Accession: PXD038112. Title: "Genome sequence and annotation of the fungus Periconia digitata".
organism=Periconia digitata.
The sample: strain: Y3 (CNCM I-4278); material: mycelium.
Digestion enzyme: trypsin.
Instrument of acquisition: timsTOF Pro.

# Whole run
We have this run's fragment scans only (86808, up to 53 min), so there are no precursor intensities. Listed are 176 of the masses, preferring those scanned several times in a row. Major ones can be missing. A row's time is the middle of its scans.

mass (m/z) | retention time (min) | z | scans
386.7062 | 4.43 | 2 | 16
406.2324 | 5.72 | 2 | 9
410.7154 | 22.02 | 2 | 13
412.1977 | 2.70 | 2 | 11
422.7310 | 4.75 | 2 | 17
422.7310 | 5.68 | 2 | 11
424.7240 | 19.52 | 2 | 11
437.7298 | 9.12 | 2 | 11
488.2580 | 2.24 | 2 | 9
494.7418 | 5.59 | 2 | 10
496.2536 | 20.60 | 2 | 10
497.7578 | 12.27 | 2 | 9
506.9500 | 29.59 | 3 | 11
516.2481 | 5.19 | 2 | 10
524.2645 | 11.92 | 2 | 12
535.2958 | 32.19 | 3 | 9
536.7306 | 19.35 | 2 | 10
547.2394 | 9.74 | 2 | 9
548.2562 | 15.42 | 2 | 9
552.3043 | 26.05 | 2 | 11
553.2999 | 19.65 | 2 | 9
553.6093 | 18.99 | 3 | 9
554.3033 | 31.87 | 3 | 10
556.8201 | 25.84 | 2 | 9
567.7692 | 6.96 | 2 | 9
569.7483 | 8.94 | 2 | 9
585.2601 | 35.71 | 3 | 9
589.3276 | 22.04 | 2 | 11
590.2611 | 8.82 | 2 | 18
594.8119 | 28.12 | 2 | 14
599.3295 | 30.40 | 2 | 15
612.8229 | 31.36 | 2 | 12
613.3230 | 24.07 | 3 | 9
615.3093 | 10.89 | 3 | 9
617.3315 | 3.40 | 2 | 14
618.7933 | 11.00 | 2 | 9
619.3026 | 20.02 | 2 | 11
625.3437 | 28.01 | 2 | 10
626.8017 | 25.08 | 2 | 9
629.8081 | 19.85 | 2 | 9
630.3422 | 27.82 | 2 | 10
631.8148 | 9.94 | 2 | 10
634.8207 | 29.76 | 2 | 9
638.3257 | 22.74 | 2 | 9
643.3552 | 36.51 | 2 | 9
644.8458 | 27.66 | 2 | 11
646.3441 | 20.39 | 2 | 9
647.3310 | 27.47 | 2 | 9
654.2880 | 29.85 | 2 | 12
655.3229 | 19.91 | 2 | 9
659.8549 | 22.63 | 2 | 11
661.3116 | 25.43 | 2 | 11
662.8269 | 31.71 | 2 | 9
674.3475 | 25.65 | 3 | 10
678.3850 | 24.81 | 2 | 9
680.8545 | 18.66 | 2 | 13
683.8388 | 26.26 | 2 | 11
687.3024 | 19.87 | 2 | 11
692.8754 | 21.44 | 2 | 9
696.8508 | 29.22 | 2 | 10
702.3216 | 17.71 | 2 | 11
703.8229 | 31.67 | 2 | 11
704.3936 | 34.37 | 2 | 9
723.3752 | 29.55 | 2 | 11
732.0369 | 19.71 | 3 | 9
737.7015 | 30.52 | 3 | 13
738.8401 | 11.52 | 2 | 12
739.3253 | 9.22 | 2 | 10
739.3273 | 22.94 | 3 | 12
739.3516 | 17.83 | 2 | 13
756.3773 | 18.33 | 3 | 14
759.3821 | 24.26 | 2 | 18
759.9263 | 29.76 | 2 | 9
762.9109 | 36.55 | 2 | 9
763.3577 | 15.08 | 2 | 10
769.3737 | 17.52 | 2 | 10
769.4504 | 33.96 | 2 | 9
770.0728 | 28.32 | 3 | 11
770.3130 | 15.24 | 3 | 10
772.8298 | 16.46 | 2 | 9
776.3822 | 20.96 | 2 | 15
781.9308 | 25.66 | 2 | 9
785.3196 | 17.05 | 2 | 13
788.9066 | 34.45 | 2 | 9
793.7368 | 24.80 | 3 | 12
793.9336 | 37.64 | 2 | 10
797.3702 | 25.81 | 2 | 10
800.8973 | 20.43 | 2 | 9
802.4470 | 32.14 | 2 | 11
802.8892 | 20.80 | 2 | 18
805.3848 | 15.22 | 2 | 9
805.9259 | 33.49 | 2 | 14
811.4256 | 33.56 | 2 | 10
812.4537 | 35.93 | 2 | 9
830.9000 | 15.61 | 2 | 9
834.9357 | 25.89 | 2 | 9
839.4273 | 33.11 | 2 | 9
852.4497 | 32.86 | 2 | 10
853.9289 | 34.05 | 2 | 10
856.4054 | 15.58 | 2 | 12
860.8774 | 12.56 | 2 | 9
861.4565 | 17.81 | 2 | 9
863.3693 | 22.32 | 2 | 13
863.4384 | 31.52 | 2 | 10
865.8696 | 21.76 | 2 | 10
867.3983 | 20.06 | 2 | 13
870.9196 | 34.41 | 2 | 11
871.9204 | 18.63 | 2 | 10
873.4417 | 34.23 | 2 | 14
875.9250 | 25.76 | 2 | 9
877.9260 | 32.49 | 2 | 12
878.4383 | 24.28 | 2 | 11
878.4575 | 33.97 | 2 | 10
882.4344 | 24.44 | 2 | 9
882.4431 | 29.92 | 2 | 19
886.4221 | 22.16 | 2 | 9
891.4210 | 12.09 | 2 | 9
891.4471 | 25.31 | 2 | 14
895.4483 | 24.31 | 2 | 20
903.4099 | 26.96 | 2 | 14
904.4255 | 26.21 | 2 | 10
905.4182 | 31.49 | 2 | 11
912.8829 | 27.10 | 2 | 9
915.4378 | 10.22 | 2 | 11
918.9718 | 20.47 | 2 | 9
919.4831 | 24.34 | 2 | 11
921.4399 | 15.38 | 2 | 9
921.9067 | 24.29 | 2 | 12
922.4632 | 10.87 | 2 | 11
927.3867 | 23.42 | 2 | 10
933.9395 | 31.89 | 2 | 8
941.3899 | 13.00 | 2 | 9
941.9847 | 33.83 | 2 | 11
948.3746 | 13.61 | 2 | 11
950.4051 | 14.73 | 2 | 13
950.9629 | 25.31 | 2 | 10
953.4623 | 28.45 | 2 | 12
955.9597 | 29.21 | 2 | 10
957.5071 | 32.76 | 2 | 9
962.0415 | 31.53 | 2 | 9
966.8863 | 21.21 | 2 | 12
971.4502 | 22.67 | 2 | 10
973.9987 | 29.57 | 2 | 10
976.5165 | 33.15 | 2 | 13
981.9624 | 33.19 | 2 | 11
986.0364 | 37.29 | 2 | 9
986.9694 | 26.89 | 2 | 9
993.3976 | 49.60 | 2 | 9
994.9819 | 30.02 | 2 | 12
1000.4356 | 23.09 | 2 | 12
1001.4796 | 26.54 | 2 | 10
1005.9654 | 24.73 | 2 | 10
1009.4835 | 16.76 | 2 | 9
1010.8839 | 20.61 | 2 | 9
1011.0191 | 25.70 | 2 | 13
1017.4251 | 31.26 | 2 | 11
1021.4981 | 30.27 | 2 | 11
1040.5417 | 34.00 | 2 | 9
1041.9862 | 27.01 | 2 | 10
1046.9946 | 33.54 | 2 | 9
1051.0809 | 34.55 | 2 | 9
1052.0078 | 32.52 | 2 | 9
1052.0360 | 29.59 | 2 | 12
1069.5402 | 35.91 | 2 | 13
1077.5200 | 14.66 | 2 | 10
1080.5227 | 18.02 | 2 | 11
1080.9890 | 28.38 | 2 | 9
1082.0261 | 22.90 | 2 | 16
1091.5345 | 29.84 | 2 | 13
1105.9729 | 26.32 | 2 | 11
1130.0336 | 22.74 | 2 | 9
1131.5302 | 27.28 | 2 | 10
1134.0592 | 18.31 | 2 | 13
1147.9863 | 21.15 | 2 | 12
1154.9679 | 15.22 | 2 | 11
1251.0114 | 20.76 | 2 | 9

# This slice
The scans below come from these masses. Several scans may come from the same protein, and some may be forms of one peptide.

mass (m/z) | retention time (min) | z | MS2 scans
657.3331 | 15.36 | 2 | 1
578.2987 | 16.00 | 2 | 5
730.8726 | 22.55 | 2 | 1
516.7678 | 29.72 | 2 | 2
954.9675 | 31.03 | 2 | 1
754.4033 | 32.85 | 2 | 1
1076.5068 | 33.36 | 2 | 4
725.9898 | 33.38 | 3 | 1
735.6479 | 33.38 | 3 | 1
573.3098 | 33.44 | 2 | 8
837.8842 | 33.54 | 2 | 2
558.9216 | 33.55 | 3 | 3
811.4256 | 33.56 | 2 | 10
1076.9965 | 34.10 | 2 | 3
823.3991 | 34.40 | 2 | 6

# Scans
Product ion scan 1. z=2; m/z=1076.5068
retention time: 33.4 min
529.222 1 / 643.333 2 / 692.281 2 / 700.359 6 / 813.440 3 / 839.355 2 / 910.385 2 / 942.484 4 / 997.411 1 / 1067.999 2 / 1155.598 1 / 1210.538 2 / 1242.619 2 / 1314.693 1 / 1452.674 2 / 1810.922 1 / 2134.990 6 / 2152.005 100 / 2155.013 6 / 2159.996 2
Best match: DQGVEYFASNVELGPNGVEK (confidence 90%)
Protein: Malate dehydrogenase (PDIGIT_LOCUS4248, A0A9W4UA77)
Peak identities:
b_5+ 529.222
y_6+ 643.333
b_6+ 692.281
y_7+ 700.359
y_8+ 813.440
b_7+ 839.355
b_8+ 910.385
y_9+ 942.484
b_9+ 997.411
precursor-NH3++ 1067.999
y_11+ 1155.598
b_11+ 1210.538
y_12+ 1242.619
b_13+ 1452.674
precursor+ 2152.005

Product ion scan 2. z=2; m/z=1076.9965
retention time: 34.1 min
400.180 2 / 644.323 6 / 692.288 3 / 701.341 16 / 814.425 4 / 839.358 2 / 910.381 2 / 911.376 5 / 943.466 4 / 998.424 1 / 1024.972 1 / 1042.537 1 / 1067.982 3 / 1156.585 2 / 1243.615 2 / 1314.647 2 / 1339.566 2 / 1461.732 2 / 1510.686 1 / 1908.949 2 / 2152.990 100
Against scan 1, this peptide measures about 0.98 Da heavier. Shared peaks include that scan's b_6+, b_7+ and b_8+. Shifted by that mass: scan 1's y_6+ to 644.323, y_7+ to 701.341, y_8+ to 814.425, y_9+ to 943.466, y_11+ to 1156.585.
Best match: DQGVEYFASNVELGPN[+0.9840]GVEK (confidence 90%)
Protein: Malate dehydrogenase (PDIGIT_LOCUS4248, A0A9W4UA77)
Peak identities:
b_4+ 400.180
y_6+ 644.323
b_6+ 692.288
y_7+ 701.341
y_8+ 814.425
b_7+ 839.358
b_8+ 910.381
y_9+ 943.466
y_10+ 1042.537
precursor-H2O++ 1067.982
y_11+ 1156.585
y_12+ 1243.615
y_13+ 1314.647
b_12+ 1339.566
y_14+ 1461.732
precursor+ 2152.990

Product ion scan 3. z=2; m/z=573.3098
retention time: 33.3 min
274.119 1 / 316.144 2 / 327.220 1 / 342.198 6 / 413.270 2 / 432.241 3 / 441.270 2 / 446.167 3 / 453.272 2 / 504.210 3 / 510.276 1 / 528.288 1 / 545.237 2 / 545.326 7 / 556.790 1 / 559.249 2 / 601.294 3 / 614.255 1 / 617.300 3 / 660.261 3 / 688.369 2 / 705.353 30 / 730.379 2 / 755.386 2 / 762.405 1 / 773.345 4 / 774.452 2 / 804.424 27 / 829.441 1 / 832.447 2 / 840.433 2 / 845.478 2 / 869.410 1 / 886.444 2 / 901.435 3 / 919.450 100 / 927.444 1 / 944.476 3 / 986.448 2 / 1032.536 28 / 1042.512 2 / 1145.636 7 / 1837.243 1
Best match: LLDVC[+57.0215]LGDLK (confidence 99%)
Protein: Malate dehydrogenase (PDIGIT_LOCUS4248, A0A9W4UA77)
Peak identities:
internal C[+57.0215]L 274.119
b_3+ 342.198
a_4+ 413.270
y_4+ 432.241
b_4+ 441.270
internal C[+57.0215]LGD 446.167
y_5+ 545.326
b_5+ 601.294
y_6+ 705.353
y_7+ 804.424
b_8+ 886.444
y_8-H2O+ 901.435
y_8+ 919.450
y_9+ 1032.536

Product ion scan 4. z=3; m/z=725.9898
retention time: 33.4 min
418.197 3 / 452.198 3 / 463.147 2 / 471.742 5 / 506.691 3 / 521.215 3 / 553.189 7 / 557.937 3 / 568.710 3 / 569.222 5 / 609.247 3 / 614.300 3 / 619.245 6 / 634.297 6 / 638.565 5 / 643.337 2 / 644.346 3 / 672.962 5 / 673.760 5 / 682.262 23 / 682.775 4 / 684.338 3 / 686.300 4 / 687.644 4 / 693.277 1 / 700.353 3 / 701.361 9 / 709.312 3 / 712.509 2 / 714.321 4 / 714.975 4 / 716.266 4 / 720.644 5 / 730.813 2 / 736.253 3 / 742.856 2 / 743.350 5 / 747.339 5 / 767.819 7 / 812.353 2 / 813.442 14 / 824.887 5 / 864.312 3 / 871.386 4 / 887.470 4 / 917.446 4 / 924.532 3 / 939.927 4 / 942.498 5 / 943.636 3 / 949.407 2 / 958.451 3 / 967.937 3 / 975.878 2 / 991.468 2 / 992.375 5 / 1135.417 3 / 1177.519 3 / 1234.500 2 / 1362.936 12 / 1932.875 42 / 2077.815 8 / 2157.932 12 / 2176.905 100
Best match: DQGVEYFASNVELGPNGVEK with an aluminium ion in place of three protons (+23.958 Da); the site is not settled (confidence 40%)
Protein: Malate dehydrogenase (PDIGIT_LOCUS4248, A0A9W4UA77), if the peptide is right
Peak identities:
y_9++ 471.742
b_5+ 553.189
y_6+ 643.337
y_7+ 700.353
y_8+ 813.442
y_9+ 942.498
y_18-NH3++ 958.451
b_10+ 1135.417
b_11+ 1234.500
y_18+ 1932.875

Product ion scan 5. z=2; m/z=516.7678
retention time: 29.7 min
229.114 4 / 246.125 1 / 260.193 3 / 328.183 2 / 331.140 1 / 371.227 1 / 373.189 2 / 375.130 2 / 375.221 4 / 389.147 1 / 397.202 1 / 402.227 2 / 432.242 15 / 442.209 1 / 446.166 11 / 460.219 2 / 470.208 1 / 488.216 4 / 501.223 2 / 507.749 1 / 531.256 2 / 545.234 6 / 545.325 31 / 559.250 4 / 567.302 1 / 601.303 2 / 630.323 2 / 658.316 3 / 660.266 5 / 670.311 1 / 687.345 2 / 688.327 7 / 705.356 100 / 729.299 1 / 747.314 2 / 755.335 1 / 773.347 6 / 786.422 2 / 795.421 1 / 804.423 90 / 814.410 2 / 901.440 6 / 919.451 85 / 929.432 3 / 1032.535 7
Relative to scan 3, this peptide measures about 113.08 Da lighter. The peaks in common include that scan's y_4+, y_5+, y_6+, y_7+ and y_8+. Shifted by that mass: scan 3's b_3+ to 229.114 (b_2+ here), b_4+ to 328.183 (b_3+ here), b_5+ to 488.216 (b_4+ here), b_8+ to 773.347 (b_7+ here).
Best match: LDVC[+57.0215]LGDLK (confidence 99%)
Protein: Malate dehydrogenase (PDIGIT_LOCUS4248, A0A9W4UA77)
Peak identities:
b_2+ 229.114
y_2+ 260.193
b_3+ 328.183
internal C[+57.0215]LG 331.140
internal VC[+57.0215]L 373.189
internal DVC[+57.0215] 375.130
y_3+ 375.221
y_4+ 432.242
internal C[+57.0215]LGD 446.166
y_8++ 460.219
b_4-H2O+ 470.208
b_4+ 488.216
y_5+ 545.325
b_5+ 601.303
a_6+ 630.323
b_6+ 658.316
y_6-H2O+ 687.345
y_6-NH3+ 688.327
y_6+ 705.356
b_7-H2O+ 755.335
b_7+ 773.347
y_7-H2O+ 786.422
y_7+ 804.423
y_8-H2O+ 901.440
y_8+ 919.451
precursor+ 1032.535

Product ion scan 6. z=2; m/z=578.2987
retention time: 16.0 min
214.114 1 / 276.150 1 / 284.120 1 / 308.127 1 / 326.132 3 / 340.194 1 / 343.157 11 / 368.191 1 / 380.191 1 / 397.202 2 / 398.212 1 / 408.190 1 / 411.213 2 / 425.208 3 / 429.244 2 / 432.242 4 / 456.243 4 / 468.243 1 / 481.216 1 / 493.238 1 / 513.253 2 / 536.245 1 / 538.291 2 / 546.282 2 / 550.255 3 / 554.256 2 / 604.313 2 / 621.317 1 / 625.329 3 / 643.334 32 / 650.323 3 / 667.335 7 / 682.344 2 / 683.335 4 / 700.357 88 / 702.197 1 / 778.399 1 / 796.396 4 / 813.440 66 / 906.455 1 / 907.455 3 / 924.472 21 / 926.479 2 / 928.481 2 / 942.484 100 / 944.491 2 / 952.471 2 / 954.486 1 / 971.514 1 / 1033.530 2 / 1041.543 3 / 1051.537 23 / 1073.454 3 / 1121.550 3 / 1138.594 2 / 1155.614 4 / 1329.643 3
Relative to scan 1, this peptide measures about 996.42 Da lighter. Shared peaks include scan 1's y_6+, y_7+, y_8+ and y_9+.
Best match: NVELGPNGVEK (confidence 99%)
Protein: Malate dehydrogenase (PDIGIT_LOCUS4248, A0A9W4UA77)
Peak identities:
b_2+ 214.114
y_2+ 276.150
b_3-NH3+ 326.132
b_3+ 343.157
internal PNGV 368.191
internal ELGP 397.202
y_8-H2O++ 398.212
y_4+ 432.242
b_4+ 456.243
y_5+ 546.282
y_6-H2O+ 625.329
y_6+ 643.334
y_7-H2O+ 682.344
y_7-NH3+ 683.335
y_7+ 700.357
y_8+ 813.440
y_9-H2O+ 924.472
y_9+ 942.484
y_10+ 1041.543

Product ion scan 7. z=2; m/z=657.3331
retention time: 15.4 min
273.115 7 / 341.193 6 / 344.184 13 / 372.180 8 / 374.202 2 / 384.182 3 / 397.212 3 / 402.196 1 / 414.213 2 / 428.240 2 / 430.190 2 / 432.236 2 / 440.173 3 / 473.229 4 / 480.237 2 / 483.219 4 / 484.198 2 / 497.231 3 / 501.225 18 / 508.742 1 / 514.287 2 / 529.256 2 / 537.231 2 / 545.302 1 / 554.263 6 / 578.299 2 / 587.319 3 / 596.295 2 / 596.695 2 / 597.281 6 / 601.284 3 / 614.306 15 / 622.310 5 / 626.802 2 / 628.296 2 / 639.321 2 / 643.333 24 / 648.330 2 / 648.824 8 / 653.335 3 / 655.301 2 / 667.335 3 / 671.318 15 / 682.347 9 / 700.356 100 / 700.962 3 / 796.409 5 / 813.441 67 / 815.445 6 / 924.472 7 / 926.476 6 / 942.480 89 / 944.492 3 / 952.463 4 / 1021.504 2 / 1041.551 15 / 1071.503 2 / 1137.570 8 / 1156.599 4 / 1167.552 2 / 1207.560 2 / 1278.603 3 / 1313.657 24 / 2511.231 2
Compared with scan 6, this peptide measures about 158.07 Da heavier. Recurring here: scan 6's y_4+, y_6+, y_7+, y_8+, y_9+ and y_10+. Shifted by that mass: scan 6's b_2+ to 372.180 (b_4+ here), b_3+ to 501.225 (b_5+ here), b_4+ to 614.306 (b_6+ here).
Best match: ASNVELGPNGVEK (confidence 99%)
Protein: Malate dehydrogenase (PDIGIT_LOCUS4248, A0A9W4UA77)
Peak identities:
b_3+ 273.115
b_4+ 372.180
internal SNVE 430.190
y_4+ 432.236
a_5+ 473.229
b_5-H2O+ 483.219
b_5-NH3+ 484.198
internal PNGVE 497.231
b_5+ 501.225
y_5-NH3+ 529.256
y_11++ 578.299
b_6-H2O+ 596.295
b_6-NH3+ 597.281
b_6+ 614.306
y_6+ 643.333
precursor-H2O++ 648.330
precursor-NH3++ 648.824
y_7-H2O+ 682.347
y_7+ 700.356
y_8-NH3+ 796.409
y_8+ 813.441
y_9-H2O+ 924.472
y_9+ 942.480
y_10+ 1041.551
y_11-H2O+ 1137.570
b_12+ 1167.552
precursor+ 1313.657

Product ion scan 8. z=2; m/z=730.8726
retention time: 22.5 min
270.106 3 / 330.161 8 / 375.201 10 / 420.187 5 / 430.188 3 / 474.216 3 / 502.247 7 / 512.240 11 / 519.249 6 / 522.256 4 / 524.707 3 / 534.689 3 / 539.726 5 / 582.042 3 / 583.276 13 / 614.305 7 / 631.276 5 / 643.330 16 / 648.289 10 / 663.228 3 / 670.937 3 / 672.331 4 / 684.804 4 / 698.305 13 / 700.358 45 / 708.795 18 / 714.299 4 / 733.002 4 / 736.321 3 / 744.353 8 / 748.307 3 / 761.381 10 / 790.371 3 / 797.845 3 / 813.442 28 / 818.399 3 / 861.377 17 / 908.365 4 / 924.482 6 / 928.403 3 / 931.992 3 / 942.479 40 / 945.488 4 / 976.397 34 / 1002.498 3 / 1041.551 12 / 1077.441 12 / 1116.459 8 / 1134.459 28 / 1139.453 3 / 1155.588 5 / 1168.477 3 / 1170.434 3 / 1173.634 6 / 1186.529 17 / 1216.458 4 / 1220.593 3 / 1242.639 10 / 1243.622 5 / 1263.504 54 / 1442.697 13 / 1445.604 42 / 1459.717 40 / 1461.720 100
Compared with scan 7, the neutral mass is about 147.08 Da heavier. The peaks in common include scan 7's y_6+, y_7+, y_8+, y_9+ and y_10+. Shifted by that mass: scan 7's b_3+ to 420.187 (b_4+ here), b_4+ to 519.249 (b_5+ here), b_5+ to 648.289 (b_6+ here), b_6+ to 761.381 (b_7+ here).
Best match: FASNVELGPNGVEK (confidence 99%)
Protein: Malate dehydrogenase (PDIGIT_LOCUS4248, A0A9W4UA77)
Peak identities:
b_4+ 420.187
internal SNVE 430.188
b_5+ 519.249
b_6-NH3+ 631.276
y_6+ 643.330
b_6+ 648.289
y_7+ 700.358
b_7-NH3+ 744.353
b_7+ 761.381
y_8+ 813.442
b_8+ 818.399
y_9-H2O+ 924.482
y_9+ 942.479
y_10+ 1041.551
y_11+ 1155.588
y_12+ 1242.639

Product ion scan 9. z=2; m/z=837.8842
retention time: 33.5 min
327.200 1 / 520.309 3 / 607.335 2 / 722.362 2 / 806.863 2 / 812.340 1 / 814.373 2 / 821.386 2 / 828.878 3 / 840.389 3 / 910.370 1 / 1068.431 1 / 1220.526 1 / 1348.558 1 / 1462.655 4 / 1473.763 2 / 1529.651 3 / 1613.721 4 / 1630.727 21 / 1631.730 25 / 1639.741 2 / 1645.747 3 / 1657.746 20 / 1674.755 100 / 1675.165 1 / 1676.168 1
Best match: NVIEPTFVDSPLYK and an iron(III) ion in place of three protons (+52.911 Da), position not fixed by the fragments (confidence 40%)
Protein: Malate dehydrogenase (PDIGIT_LOCUS4248, A0A9W4UA77), if the peptide is right
Peak identities:
b_3+ 327.200
y_4+ 520.309
y_5+ 607.335
precursor-H2O++ 828.878
b_9+ 1068.431
y_11+ 1348.558
precursor+ 1674.755

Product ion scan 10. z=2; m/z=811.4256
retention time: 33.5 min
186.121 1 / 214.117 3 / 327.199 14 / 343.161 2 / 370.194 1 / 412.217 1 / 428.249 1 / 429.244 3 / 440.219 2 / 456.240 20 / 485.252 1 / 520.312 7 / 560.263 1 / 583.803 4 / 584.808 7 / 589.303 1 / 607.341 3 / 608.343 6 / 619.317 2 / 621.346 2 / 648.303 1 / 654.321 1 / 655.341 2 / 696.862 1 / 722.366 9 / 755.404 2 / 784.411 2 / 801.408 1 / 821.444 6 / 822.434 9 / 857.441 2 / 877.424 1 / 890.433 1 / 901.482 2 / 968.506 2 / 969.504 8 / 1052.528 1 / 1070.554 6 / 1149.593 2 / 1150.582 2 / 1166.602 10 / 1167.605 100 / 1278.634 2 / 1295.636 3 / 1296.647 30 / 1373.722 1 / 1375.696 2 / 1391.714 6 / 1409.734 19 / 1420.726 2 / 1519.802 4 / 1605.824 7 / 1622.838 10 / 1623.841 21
Best match: NVIEPTFVDSPLYK (confidence 99%)
Protein: Malate dehydrogenase (PDIGIT_LOCUS4248, A0A9W4UA77)
Peak identities:
a_2+ 186.121
b_2+ 214.117
b_3+ 327.199
a_4+ 428.249
b_4+ 456.240
y_4+ 520.312
internal PTFVD 560.263
y_10++ 583.803
y_5+ 607.341
y_6+ 722.366
b_7+ 801.408
y_7+ 821.444
y_8+ 968.506
y_9-NH3+ 1052.528
y_10-NH3+ 1149.593
y_10+ 1166.602
y_11-NH3+ 1278.634
y_11+ 1295.636
y_12-NH3+ 1391.714

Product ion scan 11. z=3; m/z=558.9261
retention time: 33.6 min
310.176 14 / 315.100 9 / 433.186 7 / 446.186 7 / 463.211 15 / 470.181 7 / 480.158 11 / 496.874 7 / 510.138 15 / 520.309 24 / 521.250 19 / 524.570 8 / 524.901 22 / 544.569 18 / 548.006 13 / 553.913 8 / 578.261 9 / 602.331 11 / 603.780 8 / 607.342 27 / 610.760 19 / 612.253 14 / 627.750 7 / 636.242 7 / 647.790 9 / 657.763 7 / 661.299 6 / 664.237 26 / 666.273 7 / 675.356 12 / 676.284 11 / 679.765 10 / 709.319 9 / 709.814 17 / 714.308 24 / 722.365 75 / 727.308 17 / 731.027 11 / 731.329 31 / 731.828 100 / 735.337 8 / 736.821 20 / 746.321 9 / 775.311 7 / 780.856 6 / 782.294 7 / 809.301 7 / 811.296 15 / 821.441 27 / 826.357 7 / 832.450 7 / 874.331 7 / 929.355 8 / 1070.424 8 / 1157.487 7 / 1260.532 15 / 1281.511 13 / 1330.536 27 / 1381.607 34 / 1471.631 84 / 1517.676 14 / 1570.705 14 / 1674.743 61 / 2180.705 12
Against scan 10, the neutral mass is about 52.92 Da heavier. Recurring here: scan 10's y_4+, y_5+, y_6+ and y_7+.
Best match: NVIEPTFVDSPLYK + an iron(III) ion in place of three protons (+52.911 Da) (site open) (confidence 90%)
Protein: Malate dehydrogenase (PDIGIT_LOCUS4248, A0A9W4UA77)
Peak identities:
y_2+ 310.176
y_4+ 520.309
y_5+ 607.342
y_11-NH3++ 666.273
y_6+ 722.365
y_12++ 731.329
y_13++ 780.856
y_7+ 821.441
y_11-H2O+ 1330.536
precursor+ 1674.743

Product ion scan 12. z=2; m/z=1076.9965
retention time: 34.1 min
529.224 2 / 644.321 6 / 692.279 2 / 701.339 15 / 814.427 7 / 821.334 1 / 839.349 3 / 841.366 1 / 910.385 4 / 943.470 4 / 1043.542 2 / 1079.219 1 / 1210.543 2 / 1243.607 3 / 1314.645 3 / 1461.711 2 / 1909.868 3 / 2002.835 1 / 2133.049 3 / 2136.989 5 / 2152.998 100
Same precursor as scan 2 and at about the same time. Shared peaks include scan 2's b_8+, y_6+, y_7+, y_8+, y_9+, y_12+, y_13+ and y_14+.
Best match: DQGVEYFASNVELGPN[+0.9840]GVEK (confidence 80%)
Protein: Malate dehydrogenase (PDIGIT_LOCUS4248, A0A9W4UA77), if the peptide is right
Peak identities:
b_5+ 529.224
y_6+ 644.321
b_6+ 692.279
y_7+ 701.339
y_8+ 814.427
b_7-H2O+ 821.334
b_7+ 839.349
b_8+ 910.385
y_9+ 943.470
b_11+ 1210.543
y_12+ 1243.607
y_13+ 1314.645
y_14+ 1461.711
precursor+ 2152.998

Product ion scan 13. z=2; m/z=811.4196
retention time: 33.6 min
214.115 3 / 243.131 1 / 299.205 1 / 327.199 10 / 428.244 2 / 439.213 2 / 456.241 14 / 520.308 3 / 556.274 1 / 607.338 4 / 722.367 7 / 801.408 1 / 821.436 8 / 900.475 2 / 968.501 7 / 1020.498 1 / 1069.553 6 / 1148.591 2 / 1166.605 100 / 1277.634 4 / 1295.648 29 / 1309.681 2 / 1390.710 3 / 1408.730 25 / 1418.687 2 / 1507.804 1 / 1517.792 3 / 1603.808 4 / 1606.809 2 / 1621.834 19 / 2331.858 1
Same precursor as scan 10 and at about the same time. Shared peaks include that scan's b_7+, y_4+, y_5+, y_6+, y_7+, y_8+, y_10+ and y_11+.
Best match: NVIEPTFVDSPLYK (confidence 99%)
Protein: Malate dehydrogenase (PDIGIT_LOCUS4248, A0A9W4UA77)
Peak identities:
b_2+ 214.115
internal IE 243.131
a_3+ 299.205
b_3+ 327.199
a_4+ 428.244
b_4-NH3+ 439.213
b_4+ 456.241
y_4+ 520.308
y_5+ 607.338
y_6+ 722.367
b_7+ 801.408
y_7+ 821.436
b_8+ 900.475
y_8+ 968.501
y_9+ 1069.553
y_10-H2O+ 1148.591
y_10+ 1166.605
y_11-H2O+ 1277.634
y_11+ 1295.648
y_12-H2O+ 1390.710
y_12+ 1408.730
y_13+ 1507.804
precursor+ 1621.834

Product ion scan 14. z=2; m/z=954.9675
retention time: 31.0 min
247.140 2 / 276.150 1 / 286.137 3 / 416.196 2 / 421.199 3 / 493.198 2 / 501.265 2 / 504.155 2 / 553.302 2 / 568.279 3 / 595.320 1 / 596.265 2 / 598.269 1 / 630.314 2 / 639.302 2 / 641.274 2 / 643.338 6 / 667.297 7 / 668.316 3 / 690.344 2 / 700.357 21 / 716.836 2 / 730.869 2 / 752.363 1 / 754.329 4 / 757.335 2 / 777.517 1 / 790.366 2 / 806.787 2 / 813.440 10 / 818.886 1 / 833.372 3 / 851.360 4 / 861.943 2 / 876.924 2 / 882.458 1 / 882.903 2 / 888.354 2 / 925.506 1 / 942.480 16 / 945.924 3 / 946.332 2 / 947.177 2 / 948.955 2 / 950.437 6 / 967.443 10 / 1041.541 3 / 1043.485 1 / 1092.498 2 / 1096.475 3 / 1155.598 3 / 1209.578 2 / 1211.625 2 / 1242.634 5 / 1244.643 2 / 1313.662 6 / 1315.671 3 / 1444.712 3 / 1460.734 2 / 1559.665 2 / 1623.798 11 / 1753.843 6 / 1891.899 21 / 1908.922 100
Relative to scan 1, the neutral mass is about 243.08 Da lighter. Shared peaks include that scan's y_6+, y_7+, y_8+, y_9+, y_11+ and y_12+. Moved by the same mass: that scan's b_5+ to 286.137 (b_3+ here), b_7+ to 596.265 (b_5+ here), b_8+ to 667.297 (b_6+ here), b_9+ to 754.329 (b_7+ here), b_11+ to 967.443 (b_9+ here).
Best match: GVEYFASNVELGPNGVEK (confidence 99%)
Protein: Malate dehydrogenase (PDIGIT_LOCUS4248, A0A9W4UA77)
Peak identities:
y_2+ 276.150
b_3+ 286.137
b_5+ 596.265
y_6+ 643.338
b_6+ 667.297
y_7+ 700.357
y_14++ 730.869
b_7+ 754.329
y_8+ 813.440
b_8-NH3+ 851.360
y_16++ 876.924
y_9+ 942.480
b_9-NH3+ 950.437
b_9+ 967.443
y_10+ 1041.541
b_10+ 1096.475
y_11+ 1155.598
b_11+ 1209.578
y_12+ 1242.634
y_13+ 1313.662
y_14+ 1460.734
y_15+ 1623.798
precursor+ 1908.922

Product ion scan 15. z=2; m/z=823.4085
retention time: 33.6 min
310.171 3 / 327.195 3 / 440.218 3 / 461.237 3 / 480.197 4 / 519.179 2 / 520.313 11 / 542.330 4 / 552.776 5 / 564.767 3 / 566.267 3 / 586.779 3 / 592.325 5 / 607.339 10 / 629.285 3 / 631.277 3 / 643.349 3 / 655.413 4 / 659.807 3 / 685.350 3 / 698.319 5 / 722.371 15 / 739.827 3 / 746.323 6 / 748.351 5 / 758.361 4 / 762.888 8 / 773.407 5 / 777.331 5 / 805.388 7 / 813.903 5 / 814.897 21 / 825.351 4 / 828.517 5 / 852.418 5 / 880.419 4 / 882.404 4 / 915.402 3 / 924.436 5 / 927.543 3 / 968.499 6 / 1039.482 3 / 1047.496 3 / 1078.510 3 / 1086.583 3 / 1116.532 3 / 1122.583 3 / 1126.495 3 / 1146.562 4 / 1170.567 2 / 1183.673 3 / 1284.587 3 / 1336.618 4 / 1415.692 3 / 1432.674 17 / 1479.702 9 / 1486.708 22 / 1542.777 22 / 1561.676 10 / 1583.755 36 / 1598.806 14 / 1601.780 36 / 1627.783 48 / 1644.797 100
Against scan 10, this peptide measures about 23.97 Da heavier. Recurring here: that scan's b_3+, y_4+, y_5+, y_6+ and y_8+. Moved by the same mass: scan 10's b_4+ to 480.197.
Best match: NVIEPTFVDSPLYK and an aluminium ion in place of three protons (+23.958 Da), position not fixed by the fragments (confidence 90%)
Protein: Malate dehydrogenase (PDIGIT_LOCUS4248, A0A9W4UA77)
Peak identities:
y_2+ 310.171
b_3+ 327.195
b_4+ 480.197
y_4+ 520.313
y_5+ 607.339
y_6+ 722.371
precursor-NH3++ 814.897
b_7+ 825.351
b_8+ 924.436
y_8+ 968.499
b_9+ 1039.482
b_10+ 1126.495
b_12+ 1336.618
y_12-NH3+ 1415.692
y_12+ 1432.674

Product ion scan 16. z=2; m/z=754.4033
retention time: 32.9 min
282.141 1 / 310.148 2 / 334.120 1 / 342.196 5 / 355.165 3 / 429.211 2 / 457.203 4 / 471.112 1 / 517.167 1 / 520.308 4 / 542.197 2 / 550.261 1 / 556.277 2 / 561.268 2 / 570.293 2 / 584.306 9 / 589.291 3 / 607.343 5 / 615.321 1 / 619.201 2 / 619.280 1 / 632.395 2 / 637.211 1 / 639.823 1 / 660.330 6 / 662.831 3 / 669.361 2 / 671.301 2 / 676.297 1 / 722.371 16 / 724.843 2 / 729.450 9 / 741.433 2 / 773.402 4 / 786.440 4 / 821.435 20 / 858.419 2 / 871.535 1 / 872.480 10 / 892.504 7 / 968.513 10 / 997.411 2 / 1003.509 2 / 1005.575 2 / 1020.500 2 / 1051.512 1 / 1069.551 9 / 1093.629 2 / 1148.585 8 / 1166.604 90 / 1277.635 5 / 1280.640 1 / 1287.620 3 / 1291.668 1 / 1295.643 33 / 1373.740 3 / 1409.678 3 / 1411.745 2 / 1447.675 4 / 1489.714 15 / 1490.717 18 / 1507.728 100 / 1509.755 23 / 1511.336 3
Compared with scan 13, this peptide measures about 114.03 Da lighter. The peaks in common include scan 13's y_4+, y_5+, y_6+, y_7+, y_8+, y_9+, y_10+ and y_11+. Shifted by that mass: scan 13's b_8+ to 786.440 (b_7+ here).
Best match: VIEPTFVDSPLYK (confidence 99%)
Protein: Malate dehydrogenase (PDIGIT_LOCUS4248, A0A9W4UA77)
Peak identities:
b_3+ 342.196
y_4+ 520.308
y_5+ 607.343
y_11-NH3++ 639.823
b_6-H2O+ 669.361
y_6+ 722.371
b_7+ 786.440
y_7+ 821.435
y_8+ 968.513
y_9+ 1069.551
y_10-H2O+ 1148.585
y_10+ 1166.604
y_11-H2O+ 1277.635
y_11+ 1295.643

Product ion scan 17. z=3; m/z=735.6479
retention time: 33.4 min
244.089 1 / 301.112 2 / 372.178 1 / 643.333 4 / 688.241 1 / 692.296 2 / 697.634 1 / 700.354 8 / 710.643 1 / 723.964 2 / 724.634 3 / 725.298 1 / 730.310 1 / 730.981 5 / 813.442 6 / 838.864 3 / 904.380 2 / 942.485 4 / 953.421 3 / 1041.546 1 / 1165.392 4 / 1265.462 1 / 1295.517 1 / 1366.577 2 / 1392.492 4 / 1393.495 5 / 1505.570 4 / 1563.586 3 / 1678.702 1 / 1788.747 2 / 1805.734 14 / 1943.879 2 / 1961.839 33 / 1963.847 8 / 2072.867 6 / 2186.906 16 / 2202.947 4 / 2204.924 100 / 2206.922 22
Best match: no reliable match

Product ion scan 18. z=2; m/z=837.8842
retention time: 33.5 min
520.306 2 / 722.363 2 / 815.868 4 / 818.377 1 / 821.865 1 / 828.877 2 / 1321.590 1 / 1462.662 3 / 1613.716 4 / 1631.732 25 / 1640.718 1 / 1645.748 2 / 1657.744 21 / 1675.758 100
Best match: NVIEPTFVDSPLYK, carrying an iron(III) ion in place of three protons (+52.911 Da) at an undetermined site (confidence 40%)
Protein: Malate dehydrogenase (PDIGIT_LOCUS4248, A0A9W4UA77), if the peptide is right
Peak identities:
y_4+ 520.306
y_6+ 722.363
precursor-H2O++ 828.877

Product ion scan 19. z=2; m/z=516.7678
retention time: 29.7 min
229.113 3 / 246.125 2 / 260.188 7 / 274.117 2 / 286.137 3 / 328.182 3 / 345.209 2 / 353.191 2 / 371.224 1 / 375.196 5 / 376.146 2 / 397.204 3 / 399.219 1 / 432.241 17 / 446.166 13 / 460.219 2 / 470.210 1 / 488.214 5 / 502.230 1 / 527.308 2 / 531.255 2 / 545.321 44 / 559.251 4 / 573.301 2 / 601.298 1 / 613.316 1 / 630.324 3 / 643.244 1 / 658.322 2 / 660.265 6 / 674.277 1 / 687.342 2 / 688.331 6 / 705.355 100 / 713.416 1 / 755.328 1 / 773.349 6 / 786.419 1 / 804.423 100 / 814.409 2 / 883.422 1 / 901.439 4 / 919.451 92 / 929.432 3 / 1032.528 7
Same precursor as scan 5 and at about the same time. The peaks in common include scan 5's b_5+, b_6+, b_7+, y_4+, y_5+, y_6+, y_7+ and y_8+.
Best match: LDVC[+57.0215]LGDLK (confidence 99%)
Protein: Malate dehydrogenase (PDIGIT_LOCUS4248, A0A9W4UA77)
Peak identities:
b_2+ 229.113
internal LGD 286.137
b_3+ 328.182
internal LGDL 399.219
y_4+ 432.241
internal C[+57.0215]LGD 446.166
a_4+ 460.219
b_4-H2O+ 470.210
b_4+ 488.214
y_5-H2O+ 527.308
y_5+ 545.321
a_5+ 573.301
b_5+ 601.298
a_6+ 630.324
b_6+ 658.322
y_6-H2O+ 687.342
y_6-NH3+ 688.331
y_6+ 705.355
b_7-H2O+ 755.328
b_7+ 773.349
y_7-H2O+ 786.419
y_7+ 804.423
y_8-H2O+ 901.439
y_8+ 919.451
precursor+ 1032.528

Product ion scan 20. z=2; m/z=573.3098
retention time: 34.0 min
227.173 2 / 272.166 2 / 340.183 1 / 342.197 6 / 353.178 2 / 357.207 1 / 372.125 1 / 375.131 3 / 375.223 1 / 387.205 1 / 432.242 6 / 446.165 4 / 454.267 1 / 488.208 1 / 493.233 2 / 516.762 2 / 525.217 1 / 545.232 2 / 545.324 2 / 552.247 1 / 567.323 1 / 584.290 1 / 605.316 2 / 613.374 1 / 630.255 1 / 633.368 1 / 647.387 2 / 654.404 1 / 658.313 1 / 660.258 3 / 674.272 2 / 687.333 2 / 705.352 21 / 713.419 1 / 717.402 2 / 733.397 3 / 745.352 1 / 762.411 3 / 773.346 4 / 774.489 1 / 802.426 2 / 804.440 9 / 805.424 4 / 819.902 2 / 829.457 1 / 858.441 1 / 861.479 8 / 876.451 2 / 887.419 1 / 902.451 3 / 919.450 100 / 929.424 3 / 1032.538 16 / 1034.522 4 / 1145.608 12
Same precursor as scan 3. The peaks in common include that scan's b_3+, y_4+, y_5+, y_6+, y_7+, y_8+ and y_9+.
Best match: LLDVC[+57.0215]LGDLK (confidence 99%)
Protein: Malate dehydrogenase (PDIGIT_LOCUS4248, A0A9W4UA77)
Peak identities:
b_2+ 227.173
b_3+ 342.197
y_6++ 353.178
y_3-H2O+ 357.207
internal DVC[+57.0215] 375.131
y_3+ 375.223
y_4+ 432.242
internal C[+57.0215]LGD 446.165
y_9++ 516.762
y_5+ 545.324
y_6-H2O+ 687.333
y_6+ 705.352
y_7+ 804.440
y_8+ 919.450
y_9+ 1032.538
precursor+ 1145.608

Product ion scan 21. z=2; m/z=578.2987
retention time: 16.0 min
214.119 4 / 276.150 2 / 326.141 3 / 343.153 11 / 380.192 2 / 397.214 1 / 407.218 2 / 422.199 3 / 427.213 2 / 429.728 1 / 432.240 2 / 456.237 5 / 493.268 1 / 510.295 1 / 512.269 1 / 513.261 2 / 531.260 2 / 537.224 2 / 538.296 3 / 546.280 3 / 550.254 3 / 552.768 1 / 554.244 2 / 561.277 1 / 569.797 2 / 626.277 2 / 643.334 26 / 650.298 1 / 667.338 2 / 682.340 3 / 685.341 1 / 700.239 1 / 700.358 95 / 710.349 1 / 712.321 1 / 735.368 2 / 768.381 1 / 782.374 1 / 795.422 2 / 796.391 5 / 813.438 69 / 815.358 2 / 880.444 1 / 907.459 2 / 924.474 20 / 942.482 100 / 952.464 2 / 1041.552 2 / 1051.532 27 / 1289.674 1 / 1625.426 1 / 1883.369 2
Same precursor as scan 6 and at about the same time. The peaks in common include scan 6's y_2+, y_4+, y_5+, y_6+, y_7+, y_8+, y_9+ and y_10+.
Best match: NVELGPNGVEK (confidence 99%)
Protein: Malate dehydrogenase (PDIGIT_LOCUS4248, A0A9W4UA77)
Peak identities:
b_2+ 214.119
y_2+ 276.150
internal GPNG 326.141
b_3+ 343.153
y_8++ 407.218
y_4+ 432.240
b_4+ 456.237
y_10-H2O++ 512.269
b_5+ 513.261
y_5+ 546.280
precursor-NH3++ 569.797
y_6+ 643.334
y_7-H2O+ 682.340
y_7+ 700.358
y_8-H2O+ 795.422
y_8+ 813.438
b_9+ 880.444
y_9-H2O+ 924.474
y_9+ 942.482
y_10+ 1041.552

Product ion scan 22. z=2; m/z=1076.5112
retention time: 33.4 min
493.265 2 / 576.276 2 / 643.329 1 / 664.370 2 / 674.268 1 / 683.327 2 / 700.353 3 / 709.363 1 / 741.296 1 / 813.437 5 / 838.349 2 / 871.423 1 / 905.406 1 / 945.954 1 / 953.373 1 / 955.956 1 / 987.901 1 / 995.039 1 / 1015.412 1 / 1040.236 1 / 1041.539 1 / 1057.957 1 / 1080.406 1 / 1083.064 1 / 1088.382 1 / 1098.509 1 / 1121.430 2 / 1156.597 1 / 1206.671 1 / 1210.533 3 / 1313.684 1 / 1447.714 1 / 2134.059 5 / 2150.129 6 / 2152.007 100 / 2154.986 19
The same precursor as scan 1 and at about the same time. Recurring here: scan 1's b_11+, y_6+, y_7+ and y_8+.
Best match: DQGVEYFASNVELGPNGVEK (confidence 90%)
Protein: Malate dehydrogenase (PDIGIT_LOCUS4248, A0A9W4UA77)
Peak identities:
y_6+ 643.329
b_6-H2O+ 674.268
y_7-NH3+ 683.327
y_7+ 700.353
y_8+ 813.437
y_18-H2O++ 945.954
y_10+ 1041.539
b_11+ 1210.533
y_13+ 1313.684

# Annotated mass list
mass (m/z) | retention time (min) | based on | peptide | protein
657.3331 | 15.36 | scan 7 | ASNVELGPNGVEK | Malate dehydrogenase (A0A9W4UA77)
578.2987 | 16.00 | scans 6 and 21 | NVELGPNGVEK | Malate dehydrogenase (A0A9W4UA77)
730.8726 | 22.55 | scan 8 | FASNVELGPNGVEK | Malate dehydrogenase (A0A9W4UA77)
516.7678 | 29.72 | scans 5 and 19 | LDVC[+57.0215]LGDLK | Malate dehydrogenase (A0A9W4UA77)
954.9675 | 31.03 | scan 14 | GVEYFASNVELGPNGVEK | Malate dehydrogenase (A0A9W4UA77)
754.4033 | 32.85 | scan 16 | VIEPTFVDSPLYK | Malate dehydrogenase (A0A9W4UA77)
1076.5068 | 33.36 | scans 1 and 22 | DQGVEYFASNVELGPNGVEK | Malate dehydrogenase (A0A9W4UA77)
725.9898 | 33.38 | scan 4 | DQGVEYFASNVELGPNGVEK, carrying an aluminium ion in place of three protons (+23.958 Da) at an undetermined site (only a guess) | Malate dehydrogenase (A0A9W4UA77), if the peptide is right
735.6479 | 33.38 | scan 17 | not assigned | -
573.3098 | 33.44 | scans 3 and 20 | LLDVC[+57.0215]LGDLK | Malate dehydrogenase (A0A9W4UA77)
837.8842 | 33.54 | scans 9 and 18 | NVIEPTFVDSPLYK with an iron(III) ion in place of three protons (+52.911 Da) (unlocalised) (only a guess) | Malate dehydrogenase (A0A9W4UA77), if the peptide is right
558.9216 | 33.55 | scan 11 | NVIEPTFVDSPLYK with an iron(III) ion in place of three protons (+52.911 Da); the site is not settled | Malate dehydrogenase (A0A9W4UA77)
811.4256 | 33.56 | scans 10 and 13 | NVIEPTFVDSPLYK | Malate dehydrogenase (A0A9W4UA77)
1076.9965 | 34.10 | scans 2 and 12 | DQGVEYFASNVELGPN[+0.9840]GVEK | Malate dehydrogenase (A0A9W4UA77)
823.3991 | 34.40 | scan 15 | NVIEPTFVDSPLYK plus an aluminium ion in place of three protons (+23.958 Da), site not determined | Malate dehydrogenase (A0A9W4UA77)

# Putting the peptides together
- Scans 1, 2, 3, 5, 6, 7, 8, 10, 11, 13, 14, 15, 16, 19, 20, 21 and 22: 9 peptides of Malate dehydrogenase (PDIGIT_LOCUS4248, A0A9W4UA77). These scans cover residues 269-302 and 316-325 of its 341 residues. Scans 4, 9, 12 and 18 may belong here too.